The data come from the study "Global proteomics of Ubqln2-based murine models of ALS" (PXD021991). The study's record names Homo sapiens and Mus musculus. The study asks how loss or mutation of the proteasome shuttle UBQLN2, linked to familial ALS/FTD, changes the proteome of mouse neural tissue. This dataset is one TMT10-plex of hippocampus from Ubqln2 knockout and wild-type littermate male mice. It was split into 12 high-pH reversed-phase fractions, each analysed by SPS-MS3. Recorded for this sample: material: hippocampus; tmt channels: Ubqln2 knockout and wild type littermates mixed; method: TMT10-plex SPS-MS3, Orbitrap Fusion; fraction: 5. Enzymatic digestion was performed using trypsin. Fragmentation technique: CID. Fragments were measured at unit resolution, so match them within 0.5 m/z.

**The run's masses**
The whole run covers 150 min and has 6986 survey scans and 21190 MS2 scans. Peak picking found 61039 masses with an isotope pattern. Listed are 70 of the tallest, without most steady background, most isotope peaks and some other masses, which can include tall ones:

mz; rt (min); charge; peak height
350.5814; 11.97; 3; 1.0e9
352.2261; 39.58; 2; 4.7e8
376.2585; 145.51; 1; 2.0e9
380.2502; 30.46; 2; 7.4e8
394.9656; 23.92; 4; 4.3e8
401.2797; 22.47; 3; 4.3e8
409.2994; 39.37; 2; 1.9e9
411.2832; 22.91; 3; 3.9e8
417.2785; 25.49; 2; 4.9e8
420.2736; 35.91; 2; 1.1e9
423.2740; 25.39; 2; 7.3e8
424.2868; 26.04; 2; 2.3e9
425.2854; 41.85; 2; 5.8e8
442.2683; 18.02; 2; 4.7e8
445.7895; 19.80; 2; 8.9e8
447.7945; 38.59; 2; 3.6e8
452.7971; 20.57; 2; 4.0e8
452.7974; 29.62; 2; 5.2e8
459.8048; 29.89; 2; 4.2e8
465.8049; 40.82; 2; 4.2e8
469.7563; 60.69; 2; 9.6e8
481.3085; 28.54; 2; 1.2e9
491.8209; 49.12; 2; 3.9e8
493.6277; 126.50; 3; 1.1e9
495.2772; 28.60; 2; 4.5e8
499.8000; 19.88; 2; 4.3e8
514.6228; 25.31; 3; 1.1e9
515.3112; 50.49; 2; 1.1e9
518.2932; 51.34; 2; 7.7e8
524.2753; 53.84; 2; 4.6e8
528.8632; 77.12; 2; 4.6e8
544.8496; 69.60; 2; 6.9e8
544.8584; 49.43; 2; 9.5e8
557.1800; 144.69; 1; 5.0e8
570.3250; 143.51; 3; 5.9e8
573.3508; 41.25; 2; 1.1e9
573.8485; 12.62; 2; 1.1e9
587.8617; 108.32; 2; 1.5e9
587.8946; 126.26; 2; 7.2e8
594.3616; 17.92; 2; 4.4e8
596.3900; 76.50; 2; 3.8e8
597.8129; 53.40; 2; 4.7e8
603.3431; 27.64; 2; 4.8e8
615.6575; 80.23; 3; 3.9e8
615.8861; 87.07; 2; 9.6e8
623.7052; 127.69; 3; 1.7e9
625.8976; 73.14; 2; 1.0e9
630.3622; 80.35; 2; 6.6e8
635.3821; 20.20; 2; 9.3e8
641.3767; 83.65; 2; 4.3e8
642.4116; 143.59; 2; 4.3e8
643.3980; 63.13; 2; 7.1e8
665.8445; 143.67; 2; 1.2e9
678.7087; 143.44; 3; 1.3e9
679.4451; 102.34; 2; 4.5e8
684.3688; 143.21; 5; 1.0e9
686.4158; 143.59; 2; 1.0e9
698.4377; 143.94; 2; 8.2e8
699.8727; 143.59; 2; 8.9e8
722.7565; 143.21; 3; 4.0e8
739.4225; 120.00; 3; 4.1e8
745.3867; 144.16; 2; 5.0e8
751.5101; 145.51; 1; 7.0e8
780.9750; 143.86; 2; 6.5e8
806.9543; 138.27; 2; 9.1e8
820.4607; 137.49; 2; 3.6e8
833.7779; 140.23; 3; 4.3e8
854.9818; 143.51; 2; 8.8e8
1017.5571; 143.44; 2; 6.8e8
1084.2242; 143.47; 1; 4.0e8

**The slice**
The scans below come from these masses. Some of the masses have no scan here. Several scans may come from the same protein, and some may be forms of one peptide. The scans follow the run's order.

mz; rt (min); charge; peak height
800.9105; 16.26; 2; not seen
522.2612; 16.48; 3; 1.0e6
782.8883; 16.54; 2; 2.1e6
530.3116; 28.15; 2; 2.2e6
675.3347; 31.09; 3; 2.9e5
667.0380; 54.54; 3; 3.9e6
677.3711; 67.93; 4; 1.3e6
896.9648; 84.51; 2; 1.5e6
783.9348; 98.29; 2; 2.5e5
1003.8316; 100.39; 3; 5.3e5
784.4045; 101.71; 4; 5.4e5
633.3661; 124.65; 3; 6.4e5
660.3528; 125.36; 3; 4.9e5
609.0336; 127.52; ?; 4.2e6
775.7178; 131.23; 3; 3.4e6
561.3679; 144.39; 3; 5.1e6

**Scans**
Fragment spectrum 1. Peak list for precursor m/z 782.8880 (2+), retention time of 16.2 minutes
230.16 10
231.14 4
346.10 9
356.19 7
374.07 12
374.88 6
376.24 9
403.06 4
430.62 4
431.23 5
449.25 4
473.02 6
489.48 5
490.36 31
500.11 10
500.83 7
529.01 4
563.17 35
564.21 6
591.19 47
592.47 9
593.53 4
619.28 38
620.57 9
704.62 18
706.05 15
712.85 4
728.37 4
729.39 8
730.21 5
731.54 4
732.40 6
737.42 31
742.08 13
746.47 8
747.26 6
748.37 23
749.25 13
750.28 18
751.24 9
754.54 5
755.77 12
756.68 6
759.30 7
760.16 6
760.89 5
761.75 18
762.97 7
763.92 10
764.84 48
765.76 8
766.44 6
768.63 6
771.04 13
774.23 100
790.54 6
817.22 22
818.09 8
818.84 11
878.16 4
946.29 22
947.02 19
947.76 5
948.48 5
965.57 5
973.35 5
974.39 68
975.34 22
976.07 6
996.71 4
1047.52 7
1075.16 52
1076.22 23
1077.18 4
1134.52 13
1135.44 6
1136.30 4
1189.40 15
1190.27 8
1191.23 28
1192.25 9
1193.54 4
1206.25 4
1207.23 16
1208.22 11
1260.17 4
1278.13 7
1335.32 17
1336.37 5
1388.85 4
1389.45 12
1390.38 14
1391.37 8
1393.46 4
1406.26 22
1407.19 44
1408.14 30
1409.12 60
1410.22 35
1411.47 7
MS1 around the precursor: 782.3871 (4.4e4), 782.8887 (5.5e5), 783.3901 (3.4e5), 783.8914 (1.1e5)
Sequence: (+229.16)-GSGC(+57.02)PEEENK(+229.16)
Match probability: 0.99
Fragment matches: {"376.24": "y1", "490.36": "y2", "619.28": "y3", "748.37": "y4", "974.39": "y6", "1134.52": "y7", "1191.23": "y8", "374.07": "b2", "431.23": "b3", "591.19": "b4", "817.22": "b6", "946.29": "b7", "1075.16": "b8", "1189.40": "b9", "356.19": "b2-H2O", "346.10": "a2", "403.06": "a3", "563.17": "a4", "774.23": "prec-H2O²⁺", "749.25": "y4+i", "818.09": "b6+i", "975.34": "y6+i", "1076.22": "b8+i", "1135.44": "y7+i", "1190.27": "b9+i", "1192.25": "y8+i"}

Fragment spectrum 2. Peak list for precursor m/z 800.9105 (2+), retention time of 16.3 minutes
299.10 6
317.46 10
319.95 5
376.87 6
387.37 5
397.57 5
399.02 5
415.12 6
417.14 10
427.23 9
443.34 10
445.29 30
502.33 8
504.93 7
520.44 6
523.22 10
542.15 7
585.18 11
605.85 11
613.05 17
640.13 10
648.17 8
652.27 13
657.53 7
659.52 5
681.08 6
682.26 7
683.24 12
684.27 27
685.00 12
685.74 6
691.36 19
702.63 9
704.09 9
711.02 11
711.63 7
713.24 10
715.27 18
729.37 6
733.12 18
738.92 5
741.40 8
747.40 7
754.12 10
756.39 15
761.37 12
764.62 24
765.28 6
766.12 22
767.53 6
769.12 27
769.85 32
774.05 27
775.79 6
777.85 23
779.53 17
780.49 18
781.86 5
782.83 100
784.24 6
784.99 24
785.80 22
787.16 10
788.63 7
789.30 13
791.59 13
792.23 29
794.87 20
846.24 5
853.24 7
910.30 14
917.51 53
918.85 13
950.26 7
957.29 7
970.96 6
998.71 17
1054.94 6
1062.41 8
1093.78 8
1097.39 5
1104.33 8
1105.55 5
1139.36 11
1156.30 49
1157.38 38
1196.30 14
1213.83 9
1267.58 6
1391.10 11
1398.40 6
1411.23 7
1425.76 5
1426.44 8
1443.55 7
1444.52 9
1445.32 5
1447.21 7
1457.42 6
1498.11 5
Sequence: (+229.16)-SQPAAPEASQTER
Match probability: 0.99
Fragment matches: {"691.36": "y6", "917.51": "y8", "1156.30": "y11", "445.29": "b2", "542.15": "b3", "613.05": "b4", "684.27": "b5", "910.30": "b7", "1426.44": "b12", "1139.36": "y11-NH3", "1267.58": "y12-NH3", "427.23": "b2-H2O", "417.14": "a2", "585.18": "a4", "1157.38": "y11+i"}

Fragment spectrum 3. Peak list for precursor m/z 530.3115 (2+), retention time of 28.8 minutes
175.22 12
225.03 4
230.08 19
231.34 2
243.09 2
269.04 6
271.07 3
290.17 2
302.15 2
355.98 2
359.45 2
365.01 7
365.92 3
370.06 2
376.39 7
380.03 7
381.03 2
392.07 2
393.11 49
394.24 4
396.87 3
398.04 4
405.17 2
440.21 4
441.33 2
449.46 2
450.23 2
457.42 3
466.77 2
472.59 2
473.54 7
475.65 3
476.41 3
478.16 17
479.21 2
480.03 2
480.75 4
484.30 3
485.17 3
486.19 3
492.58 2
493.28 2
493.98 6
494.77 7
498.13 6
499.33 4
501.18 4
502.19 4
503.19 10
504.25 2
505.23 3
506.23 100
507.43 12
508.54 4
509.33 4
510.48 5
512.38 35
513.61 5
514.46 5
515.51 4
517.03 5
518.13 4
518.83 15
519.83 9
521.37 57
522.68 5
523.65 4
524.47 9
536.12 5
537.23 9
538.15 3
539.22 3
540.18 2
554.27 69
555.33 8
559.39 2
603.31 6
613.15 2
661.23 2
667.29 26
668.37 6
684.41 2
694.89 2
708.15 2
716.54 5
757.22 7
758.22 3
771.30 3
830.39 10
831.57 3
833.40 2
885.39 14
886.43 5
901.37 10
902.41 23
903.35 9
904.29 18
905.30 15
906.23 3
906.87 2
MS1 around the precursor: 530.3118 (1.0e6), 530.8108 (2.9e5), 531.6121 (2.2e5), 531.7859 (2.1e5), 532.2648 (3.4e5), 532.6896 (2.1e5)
Sequence: (+229.16)-YIPPGQR
Match probability: 0.90
Fragment matches: {"175.22": "y1", "554.27": "y5", "667.29": "y6", "393.11": "b1", "506.23": "b2", "603.31": "b3", "885.39": "b6", "537.23": "y5-NH3", "478.16": "a2", "521.37": "prec-H2O²⁺", "394.24": "b1+i", "538.15": "y5-NH3+i", "555.33": "y5+i", "668.37": "y6+i", "886.43": "b6+i"}

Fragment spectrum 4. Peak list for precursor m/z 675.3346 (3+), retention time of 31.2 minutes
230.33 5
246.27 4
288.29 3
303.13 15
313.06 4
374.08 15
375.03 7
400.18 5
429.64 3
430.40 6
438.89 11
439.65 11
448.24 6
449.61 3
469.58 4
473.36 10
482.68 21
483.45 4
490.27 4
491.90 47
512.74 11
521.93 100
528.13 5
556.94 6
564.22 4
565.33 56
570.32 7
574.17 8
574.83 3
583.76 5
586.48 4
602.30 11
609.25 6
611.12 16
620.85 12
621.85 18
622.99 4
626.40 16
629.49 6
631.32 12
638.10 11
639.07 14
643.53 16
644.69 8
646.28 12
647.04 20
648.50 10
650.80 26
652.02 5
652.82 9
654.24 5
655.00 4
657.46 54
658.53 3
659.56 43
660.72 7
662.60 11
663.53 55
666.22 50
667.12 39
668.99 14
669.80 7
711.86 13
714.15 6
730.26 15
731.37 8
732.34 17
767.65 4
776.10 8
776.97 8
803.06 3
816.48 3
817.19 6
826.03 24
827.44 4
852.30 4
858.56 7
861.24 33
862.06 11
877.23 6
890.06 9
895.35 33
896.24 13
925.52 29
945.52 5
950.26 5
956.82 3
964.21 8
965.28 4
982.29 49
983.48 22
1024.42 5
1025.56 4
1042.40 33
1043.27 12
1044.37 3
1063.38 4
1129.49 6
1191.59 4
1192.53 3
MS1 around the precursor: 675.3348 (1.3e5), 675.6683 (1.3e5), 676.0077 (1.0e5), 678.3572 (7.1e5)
Sequence: (+229.16)-QSEGTYSPSQQEVAGAR
Match probability: 0.99
Fragment matches: {"303.13": "y3", "374.08": "y4", "602.30": "y6", "730.26": "y7", "429.64": "y8²⁺", "945.52": "y9", "473.36": "y9²⁺", "1042.40": "y10", "521.93": "y10²⁺", "1129.49": "y11", "565.33": "y11²⁺", "647.04": "y12²⁺", "574.17": "b3", "631.32": "b4", "732.34": "b5", "895.35": "b6", "982.29": "b7", "583.76": "b9²⁺", "711.86": "b11²⁺", "826.03": "b13²⁺", "861.24": "b14²⁺", "890.06": "b15²⁺", "925.52": "b16²⁺", "1024.42": "y10-H2O", "512.74": "y10-H2O²⁺", "731.37": "y7+i", "896.24": "b6+i", "983.48": "b7+i", "1025.56": "y10-H2O+i", "1043.27": "y10+i"}

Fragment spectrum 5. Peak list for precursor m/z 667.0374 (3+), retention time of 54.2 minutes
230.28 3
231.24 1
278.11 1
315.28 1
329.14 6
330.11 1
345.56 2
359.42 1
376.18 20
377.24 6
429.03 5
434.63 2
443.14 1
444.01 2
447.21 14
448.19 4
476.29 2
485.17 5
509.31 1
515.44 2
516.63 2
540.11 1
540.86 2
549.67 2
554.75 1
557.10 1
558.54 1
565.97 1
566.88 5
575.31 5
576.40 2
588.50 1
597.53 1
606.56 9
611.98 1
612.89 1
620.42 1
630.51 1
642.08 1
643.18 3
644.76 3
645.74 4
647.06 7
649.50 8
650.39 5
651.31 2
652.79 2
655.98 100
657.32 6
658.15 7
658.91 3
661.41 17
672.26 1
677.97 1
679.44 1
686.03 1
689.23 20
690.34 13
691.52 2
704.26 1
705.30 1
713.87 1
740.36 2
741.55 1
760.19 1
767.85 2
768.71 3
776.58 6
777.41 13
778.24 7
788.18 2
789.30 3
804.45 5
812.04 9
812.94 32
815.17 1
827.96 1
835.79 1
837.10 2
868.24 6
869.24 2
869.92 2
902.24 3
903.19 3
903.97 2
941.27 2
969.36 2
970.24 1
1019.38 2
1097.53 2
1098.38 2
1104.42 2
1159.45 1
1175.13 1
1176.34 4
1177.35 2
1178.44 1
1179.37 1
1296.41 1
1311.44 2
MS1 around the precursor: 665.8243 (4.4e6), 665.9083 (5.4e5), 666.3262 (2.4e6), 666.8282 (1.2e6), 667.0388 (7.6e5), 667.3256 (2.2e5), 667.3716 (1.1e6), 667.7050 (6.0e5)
Sequence: (+229.16)-VPGADAQTQNVNQAK(+229.16)
Match probability: 0.99
Fragment matches: {"376.18": "y1", "447.21": "y2", "575.31": "y3", "689.23": "y4", "329.14": "b1", "740.36": "b6", "485.17": "b8²⁺", "606.56": "b10²⁺", "655.98": "b11²⁺", "812.04": "b14²⁺", "377.24": "y1+i", "448.19": "y2+i", "576.40": "y3+i", "741.55": "b6+i"}

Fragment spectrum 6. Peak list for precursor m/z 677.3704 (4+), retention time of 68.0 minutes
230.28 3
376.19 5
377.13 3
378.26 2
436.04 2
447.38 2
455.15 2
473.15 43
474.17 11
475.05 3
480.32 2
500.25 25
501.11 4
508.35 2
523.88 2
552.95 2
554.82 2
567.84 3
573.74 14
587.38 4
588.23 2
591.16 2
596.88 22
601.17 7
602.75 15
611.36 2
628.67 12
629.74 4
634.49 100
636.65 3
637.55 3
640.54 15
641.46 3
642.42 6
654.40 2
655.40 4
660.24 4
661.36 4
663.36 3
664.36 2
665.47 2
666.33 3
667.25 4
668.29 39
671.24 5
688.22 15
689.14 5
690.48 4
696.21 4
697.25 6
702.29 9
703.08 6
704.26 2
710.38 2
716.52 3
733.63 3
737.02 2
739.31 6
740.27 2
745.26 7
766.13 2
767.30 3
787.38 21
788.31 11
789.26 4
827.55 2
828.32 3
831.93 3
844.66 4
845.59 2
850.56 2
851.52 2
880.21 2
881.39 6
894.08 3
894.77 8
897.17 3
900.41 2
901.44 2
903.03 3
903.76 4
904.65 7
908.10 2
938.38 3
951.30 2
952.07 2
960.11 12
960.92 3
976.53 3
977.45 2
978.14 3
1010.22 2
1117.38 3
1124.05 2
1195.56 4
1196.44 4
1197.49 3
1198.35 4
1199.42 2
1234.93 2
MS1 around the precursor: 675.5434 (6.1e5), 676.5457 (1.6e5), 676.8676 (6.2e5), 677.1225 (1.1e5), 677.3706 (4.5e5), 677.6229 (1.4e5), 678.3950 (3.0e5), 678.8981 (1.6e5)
Sequence: (+229.16)-SK(+229.16)PVEPPPEQN(+0.98)GSIVSQPNSR
Match probability: 0.55
Lower-ranked matches: (+229.16)-SK(+229.16)PVEPPPEQNGSIVSQPNSR isolated at M+1 (prob. 0.30); something unlisted (prob. 0.15)
Fragment matches (first sequence): {"376.19": "y3", "473.15": "y4", "601.17": "y5", "688.22": "y6", "787.38": "y7", "900.41": "y8", "1195.56": "y20²⁺", "500.25": "b5²⁺", "474.17": "y4+i", "689.14": "y6+i", "788.31": "y7+i"}

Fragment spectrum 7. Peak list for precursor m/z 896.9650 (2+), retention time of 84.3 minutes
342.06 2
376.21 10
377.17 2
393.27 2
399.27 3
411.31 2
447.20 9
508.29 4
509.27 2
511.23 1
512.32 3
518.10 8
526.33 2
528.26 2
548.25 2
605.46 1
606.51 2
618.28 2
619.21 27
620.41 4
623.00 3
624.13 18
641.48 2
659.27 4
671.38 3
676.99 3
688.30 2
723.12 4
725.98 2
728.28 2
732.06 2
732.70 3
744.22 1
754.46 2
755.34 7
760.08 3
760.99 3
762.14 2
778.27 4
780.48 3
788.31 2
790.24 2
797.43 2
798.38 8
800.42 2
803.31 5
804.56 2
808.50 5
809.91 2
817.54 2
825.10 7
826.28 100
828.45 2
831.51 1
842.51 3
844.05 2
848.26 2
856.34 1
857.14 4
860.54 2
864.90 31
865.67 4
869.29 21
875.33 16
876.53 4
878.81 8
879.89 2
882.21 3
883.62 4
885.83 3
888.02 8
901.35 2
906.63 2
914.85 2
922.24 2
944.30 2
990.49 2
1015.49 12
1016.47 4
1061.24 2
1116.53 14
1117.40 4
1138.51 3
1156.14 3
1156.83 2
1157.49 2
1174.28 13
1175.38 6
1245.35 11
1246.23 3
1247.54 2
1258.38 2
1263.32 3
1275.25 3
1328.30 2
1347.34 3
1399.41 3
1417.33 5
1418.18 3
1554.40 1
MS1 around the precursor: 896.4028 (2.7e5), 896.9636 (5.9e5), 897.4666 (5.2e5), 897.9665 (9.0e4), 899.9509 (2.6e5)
Sequence: MSESLETDPAITAAK(+229.16)
Match probability: 0.99
Fragment matches: {"376.21": "y1", "447.20": "y2", "518.10": "y3", "619.21": "y4", "803.31": "y6", "1015.49": "y8", "1116.53": "y9", "1245.35": "y10", "548.25": "b5", "676.99": "b6", "778.27": "b7", "1174.28": "b11", "1417.33": "b14", "760.08": "b7-H2O", "875.33": "b8-H2O", "1328.30": "b13-H2O", "1399.41": "b14-H2O", "888.02": "prec-H2O²⁺", "377.17": "y1+i", "1016.47": "y8+i", "1117.40": "y9+i", "1175.38": "b11+i", "1246.23": "y10+i", "1418.18": "b14+i"}

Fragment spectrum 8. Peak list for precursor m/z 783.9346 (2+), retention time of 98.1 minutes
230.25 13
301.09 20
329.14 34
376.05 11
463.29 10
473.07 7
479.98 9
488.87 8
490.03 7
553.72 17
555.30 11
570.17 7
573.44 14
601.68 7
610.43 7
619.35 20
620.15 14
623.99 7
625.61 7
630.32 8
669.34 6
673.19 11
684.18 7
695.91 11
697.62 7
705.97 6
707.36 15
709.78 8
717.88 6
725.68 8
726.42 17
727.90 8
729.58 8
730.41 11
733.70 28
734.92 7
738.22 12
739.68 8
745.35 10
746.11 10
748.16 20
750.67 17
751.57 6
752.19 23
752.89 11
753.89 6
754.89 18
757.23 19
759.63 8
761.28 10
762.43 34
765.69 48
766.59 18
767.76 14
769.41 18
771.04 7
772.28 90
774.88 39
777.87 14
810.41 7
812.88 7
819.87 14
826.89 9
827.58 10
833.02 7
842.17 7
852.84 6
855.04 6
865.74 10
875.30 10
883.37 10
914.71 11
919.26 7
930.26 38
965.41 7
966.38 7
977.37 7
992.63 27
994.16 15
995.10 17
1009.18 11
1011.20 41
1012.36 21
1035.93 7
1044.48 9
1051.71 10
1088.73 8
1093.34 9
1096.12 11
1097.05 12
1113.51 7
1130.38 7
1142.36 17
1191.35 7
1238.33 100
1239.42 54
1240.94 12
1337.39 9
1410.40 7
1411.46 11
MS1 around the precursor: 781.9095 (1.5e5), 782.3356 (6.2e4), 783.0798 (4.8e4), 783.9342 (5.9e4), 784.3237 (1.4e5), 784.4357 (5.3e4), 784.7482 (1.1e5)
Sequence: (+229.16)-VPEEQMTFK(+229.16)
Match probability: 0.95
Fragment matches: {"376.05": "y1", "883.37": "y5", "1238.33": "y8", "329.14": "b1", "555.30": "b3", "684.18": "b4", "1044.48": "b7", "1191.35": "b8", "738.22": "y4-NH3", "301.09": "a1", "774.88": "prec-H2O²⁺", "1239.42": "y8+i"}

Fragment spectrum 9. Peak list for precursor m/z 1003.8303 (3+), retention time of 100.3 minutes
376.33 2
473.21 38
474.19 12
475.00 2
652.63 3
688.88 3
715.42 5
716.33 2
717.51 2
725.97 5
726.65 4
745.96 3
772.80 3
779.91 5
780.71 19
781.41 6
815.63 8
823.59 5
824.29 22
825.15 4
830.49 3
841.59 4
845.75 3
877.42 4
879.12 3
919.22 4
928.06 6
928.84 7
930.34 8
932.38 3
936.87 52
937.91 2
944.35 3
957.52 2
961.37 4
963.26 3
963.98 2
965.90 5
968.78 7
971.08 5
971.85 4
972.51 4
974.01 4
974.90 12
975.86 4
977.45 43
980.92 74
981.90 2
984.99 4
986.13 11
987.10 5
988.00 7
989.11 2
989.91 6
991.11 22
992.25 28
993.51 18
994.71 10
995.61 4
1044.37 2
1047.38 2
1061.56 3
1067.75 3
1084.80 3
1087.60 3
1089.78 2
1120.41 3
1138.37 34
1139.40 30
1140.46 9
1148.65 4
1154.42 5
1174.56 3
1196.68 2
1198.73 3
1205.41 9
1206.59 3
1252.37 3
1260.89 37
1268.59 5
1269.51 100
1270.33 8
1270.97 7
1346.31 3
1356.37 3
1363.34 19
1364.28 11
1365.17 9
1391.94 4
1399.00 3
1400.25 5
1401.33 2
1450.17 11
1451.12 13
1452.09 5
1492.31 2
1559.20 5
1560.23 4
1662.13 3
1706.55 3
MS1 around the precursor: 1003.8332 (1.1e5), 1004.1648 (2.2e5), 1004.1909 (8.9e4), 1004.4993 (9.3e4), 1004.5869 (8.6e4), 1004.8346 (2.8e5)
Sequence: (+229.16)-AGPGTTYNFPQSPSANEMTNNQPK(+229.16)
Match probability: 0.99
Fragment matches: {"473.21": "y2", "930.34": "y6", "780.71": "y12²⁺", "824.29": "y13²⁺", "936.87": "y15²⁺", "877.42": "b7", "991.11": "b8", "1138.37": "b9", "1363.34": "b11", "974.90": "b17²⁺", "1205.41": "b21²⁺", "1269.51": "b22²⁺", "1120.41": "b9-H2O", "474.19": "y2+i", "1139.40": "b9+i", "1364.28": "b11+i"}

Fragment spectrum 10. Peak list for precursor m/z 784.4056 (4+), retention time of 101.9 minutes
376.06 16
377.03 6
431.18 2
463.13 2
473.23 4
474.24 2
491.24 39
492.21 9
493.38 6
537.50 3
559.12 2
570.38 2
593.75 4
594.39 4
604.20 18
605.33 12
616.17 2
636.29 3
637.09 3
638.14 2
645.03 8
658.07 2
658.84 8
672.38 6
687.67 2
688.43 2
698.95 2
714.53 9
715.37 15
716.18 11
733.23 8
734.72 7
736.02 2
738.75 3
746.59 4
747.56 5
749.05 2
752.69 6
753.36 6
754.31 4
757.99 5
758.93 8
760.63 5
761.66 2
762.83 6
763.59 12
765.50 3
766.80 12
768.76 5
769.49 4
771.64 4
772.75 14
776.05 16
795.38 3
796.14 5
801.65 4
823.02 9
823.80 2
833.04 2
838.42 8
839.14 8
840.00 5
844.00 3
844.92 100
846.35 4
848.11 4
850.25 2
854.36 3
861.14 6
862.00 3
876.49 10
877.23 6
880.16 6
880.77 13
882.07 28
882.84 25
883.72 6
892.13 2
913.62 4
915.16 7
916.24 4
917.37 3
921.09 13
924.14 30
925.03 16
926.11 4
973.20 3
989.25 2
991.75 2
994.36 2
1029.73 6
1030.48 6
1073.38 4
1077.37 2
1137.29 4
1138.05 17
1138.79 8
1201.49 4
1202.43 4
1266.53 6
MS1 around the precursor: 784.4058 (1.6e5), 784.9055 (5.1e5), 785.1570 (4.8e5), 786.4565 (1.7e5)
Sequence: (+229.16)-GDAAGDK(+229.16)LELSEDSPNSEQELDK(+229.16)
Match probability: 0.99
Fragment matches: {"376.06": "y1", "491.24": "y2", "604.20": "y3", "733.23": "y4", "1077.37": "y7", "645.03": "y9²⁺", "823.02": "b12²⁺", "880.77": "b13²⁺", "924.14": "b14²⁺", "1138.05": "b18²⁺", "844.92": "y13-H2O²⁺", "715.37": "y4-H2O or b10²⁺", "377.03": "y1+i", "492.21": "y2+i"}

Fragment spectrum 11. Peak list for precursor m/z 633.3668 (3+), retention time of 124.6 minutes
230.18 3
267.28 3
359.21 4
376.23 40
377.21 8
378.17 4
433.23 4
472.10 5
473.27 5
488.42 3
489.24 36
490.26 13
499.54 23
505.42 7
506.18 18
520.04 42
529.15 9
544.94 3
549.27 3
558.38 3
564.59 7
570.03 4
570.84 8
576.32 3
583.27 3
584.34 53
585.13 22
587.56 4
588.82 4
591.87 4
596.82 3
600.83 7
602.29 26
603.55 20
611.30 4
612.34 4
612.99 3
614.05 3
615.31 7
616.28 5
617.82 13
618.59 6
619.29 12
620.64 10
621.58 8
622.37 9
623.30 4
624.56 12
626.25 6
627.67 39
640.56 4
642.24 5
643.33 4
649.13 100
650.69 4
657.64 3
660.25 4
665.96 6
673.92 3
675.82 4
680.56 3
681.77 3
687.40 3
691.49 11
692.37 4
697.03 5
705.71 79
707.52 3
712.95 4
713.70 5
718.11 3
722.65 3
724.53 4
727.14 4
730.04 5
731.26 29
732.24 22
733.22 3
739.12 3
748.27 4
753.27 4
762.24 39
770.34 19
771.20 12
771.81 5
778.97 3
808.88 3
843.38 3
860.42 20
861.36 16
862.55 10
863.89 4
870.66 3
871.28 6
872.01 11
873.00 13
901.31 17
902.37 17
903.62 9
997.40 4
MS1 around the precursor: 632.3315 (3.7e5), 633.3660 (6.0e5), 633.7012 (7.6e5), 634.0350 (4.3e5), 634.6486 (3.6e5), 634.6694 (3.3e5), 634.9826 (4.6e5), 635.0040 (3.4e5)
Sequence: (+229.16)-EIGLQMHEELLK(+229.16)
Match probability: 0.99
Fragment matches: {"376.23": "y1", "489.24": "y2", "602.29": "y3", "731.26": "y4", "860.42": "y5", "997.40": "y6", "499.54": "y6²⁺", "472.10": "b2", "529.15": "b3", "642.24": "b4", "901.31": "b6", "520.04": "b7²⁺", "649.13": "b9²⁺", "705.71": "b10²⁺", "762.24": "b11²⁺", "584.34": "b8²⁺ or y3-H2O", "770.34": "b5 or y11²⁺", "377.21": "y1+i", "490.26": "y2+i"}

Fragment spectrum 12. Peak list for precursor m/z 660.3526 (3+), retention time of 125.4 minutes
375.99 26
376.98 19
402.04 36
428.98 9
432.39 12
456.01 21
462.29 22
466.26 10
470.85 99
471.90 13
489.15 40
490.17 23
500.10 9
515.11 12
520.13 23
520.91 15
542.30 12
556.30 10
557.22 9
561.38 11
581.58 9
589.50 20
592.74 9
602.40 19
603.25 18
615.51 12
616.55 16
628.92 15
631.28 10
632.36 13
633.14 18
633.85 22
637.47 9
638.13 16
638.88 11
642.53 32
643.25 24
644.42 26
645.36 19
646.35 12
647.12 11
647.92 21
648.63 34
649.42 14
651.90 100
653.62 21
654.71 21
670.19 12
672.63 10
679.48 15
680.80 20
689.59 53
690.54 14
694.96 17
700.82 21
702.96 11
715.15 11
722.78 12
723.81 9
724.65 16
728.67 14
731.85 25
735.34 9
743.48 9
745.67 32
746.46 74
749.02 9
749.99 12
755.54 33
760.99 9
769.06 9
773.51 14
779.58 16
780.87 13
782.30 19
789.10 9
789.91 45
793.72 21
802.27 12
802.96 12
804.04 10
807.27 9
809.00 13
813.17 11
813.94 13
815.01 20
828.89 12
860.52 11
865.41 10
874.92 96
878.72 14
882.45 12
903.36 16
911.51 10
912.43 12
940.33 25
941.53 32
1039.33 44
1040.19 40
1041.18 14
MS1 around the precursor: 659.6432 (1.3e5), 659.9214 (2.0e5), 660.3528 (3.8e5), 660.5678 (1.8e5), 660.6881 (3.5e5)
Sequence: (+229.16)-YYPEQEPQLLSGIGR
Match probability: 0.99
Fragment matches: {"402.04": "y4", "489.15": "y5", "715.15": "y7", "940.33": "y9", "470.85": "y9²⁺", "793.72": "y14²⁺", "556.30": "b2", "782.30": "b4", "1039.33": "b6", "689.59": "b9²⁺", "745.67": "b10²⁺", "789.91": "b11²⁺", "874.92": "b13²⁺"}

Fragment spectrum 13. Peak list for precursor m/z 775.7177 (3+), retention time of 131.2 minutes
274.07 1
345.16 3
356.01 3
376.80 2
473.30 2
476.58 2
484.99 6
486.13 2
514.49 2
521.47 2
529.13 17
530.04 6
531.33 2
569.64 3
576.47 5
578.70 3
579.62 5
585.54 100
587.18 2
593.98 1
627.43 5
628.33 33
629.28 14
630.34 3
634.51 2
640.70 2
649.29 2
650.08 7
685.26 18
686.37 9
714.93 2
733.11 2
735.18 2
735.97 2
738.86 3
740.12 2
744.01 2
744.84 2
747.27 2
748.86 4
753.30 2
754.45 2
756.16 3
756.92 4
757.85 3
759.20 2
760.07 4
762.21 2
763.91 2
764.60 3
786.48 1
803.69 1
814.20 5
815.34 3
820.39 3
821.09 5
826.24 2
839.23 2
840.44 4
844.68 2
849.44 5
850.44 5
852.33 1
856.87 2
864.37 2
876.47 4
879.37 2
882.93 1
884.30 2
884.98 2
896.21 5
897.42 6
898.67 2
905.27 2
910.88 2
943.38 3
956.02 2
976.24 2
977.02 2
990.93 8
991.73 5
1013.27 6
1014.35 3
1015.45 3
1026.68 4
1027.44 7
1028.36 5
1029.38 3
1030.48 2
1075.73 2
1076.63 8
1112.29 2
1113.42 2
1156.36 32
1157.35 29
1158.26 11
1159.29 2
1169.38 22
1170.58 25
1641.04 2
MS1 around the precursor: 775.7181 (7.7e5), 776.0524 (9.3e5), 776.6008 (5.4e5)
Sequence: (+229.16)-WIVPGGGMEPEEEPDGAAVR
Match probability: 0.99
Fragment matches: {"345.16": "y3", "685.26": "y7", "814.20": "y8", "943.38": "y9", "1169.38": "y11", "585.54": "y11²⁺", "849.44": "y17²⁺", "529.13": "b2", "628.33": "b3", "839.23": "b6", "1027.44": "b8", "1156.36": "b9", "627.43": "b10²⁺", "990.93": "b17²⁺", "530.04": "b2+i", "629.28": "b3+i", "686.37": "y7+i", "815.34": "y8+i", "1028.36": "b8+i", "1157.35": "b9+i"}

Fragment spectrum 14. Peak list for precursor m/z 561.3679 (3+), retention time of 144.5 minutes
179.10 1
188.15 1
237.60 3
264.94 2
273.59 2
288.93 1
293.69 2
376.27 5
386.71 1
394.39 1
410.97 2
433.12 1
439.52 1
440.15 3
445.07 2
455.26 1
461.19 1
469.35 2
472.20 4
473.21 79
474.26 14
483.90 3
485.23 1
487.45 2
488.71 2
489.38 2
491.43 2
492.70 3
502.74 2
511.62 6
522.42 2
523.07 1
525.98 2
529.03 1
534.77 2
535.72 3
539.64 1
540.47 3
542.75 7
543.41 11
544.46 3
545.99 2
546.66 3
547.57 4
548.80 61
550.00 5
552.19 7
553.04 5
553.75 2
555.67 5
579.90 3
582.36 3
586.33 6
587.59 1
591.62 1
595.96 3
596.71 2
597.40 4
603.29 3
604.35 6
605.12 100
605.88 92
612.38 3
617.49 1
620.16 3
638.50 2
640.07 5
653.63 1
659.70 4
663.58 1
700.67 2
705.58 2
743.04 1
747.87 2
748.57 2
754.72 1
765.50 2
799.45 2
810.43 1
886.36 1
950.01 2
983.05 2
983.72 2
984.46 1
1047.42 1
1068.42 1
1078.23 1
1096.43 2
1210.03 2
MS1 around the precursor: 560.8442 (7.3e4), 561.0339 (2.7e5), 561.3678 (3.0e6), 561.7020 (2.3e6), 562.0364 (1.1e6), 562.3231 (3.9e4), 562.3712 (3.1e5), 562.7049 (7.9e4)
Sequence: (+229.16)-GIVLLEELLPK(+229.16)
Match probability: 0.30
Lower-ranked matches: something unlisted (prob. 0.70)
Fragment matches: {"376.27": "y1", "473.21": "y2", "586.33": "y3", "293.69": "y3²⁺", "535.72": "y7²⁺", "612.38": "b4", "548.80": "b8²⁺", "605.12": "b9²⁺", "474.26": "y2+i"}

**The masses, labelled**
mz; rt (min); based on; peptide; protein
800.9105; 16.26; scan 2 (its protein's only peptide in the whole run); (+229.16)-SQPAAPEASQTER; Dennd1b (rests on one peptide)
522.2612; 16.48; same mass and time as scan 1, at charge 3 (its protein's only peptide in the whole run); (+229.16)-GSGC(+57.02)PEEENK(+229.16); Grik3 (rests on one peptide)
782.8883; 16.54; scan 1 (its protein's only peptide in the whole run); (+229.16)-GSGC(+57.02)PEEENK(+229.16); Grik3 (rests on one peptide)
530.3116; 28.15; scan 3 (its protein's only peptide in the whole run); (+229.16)-YIPPGQR; Atxn2 (rests on one peptide)
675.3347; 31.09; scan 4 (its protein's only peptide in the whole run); (+229.16)-QSEGTYSPSQQEVAGAR; Crb2 (rests on one peptide)
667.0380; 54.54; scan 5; (+229.16)-VPGADAQTQNVNQAK(+229.16); Maged1
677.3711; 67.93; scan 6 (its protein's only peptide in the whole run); (+229.16)-SK(+229.16)PVEPPPEQN(+0.98)GSIVSQPNSR (uncertain); Snap29 (rests on one peptide)
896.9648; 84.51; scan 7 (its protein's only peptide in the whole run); MSESLETDPAITAAK(+229.16); Rab3c (rests on one peptide)
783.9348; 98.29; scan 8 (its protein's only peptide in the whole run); (+229.16)-VPEEQMTFK(+229.16); Fgfr2 (rests on one peptide)
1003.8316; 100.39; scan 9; (+229.16)-AGPGTTYNFPQSPSANEMTNNQPK(+229.16); Maged1
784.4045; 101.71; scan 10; (+229.16)-GDAAGDK(+229.16)LELSEDSPNSEQELDK(+229.16); Skt
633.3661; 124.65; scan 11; (+229.16)-EIGLQMHEELLK(+229.16); Srgap3
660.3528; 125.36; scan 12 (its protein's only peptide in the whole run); (+229.16)-YYPEQEPQLLSGIGR; Trappc12 (rests on one peptide)
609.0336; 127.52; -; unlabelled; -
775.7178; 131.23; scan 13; (+229.16)-WIVPGGGMEPEEEPDGAAVR; Nudt10
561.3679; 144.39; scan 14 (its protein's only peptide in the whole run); (+229.16)-GIVLLEELLPK(+229.16) (only a guess); Fis1, if the peptide is right (rests on one peptide)

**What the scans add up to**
- Scans 5 and 9: 2 peptides of Melanoma-associated antigen D1 (Maged1, Q9QYH6). These scans cover residues 155-178 and 189-203 of its 775 residues.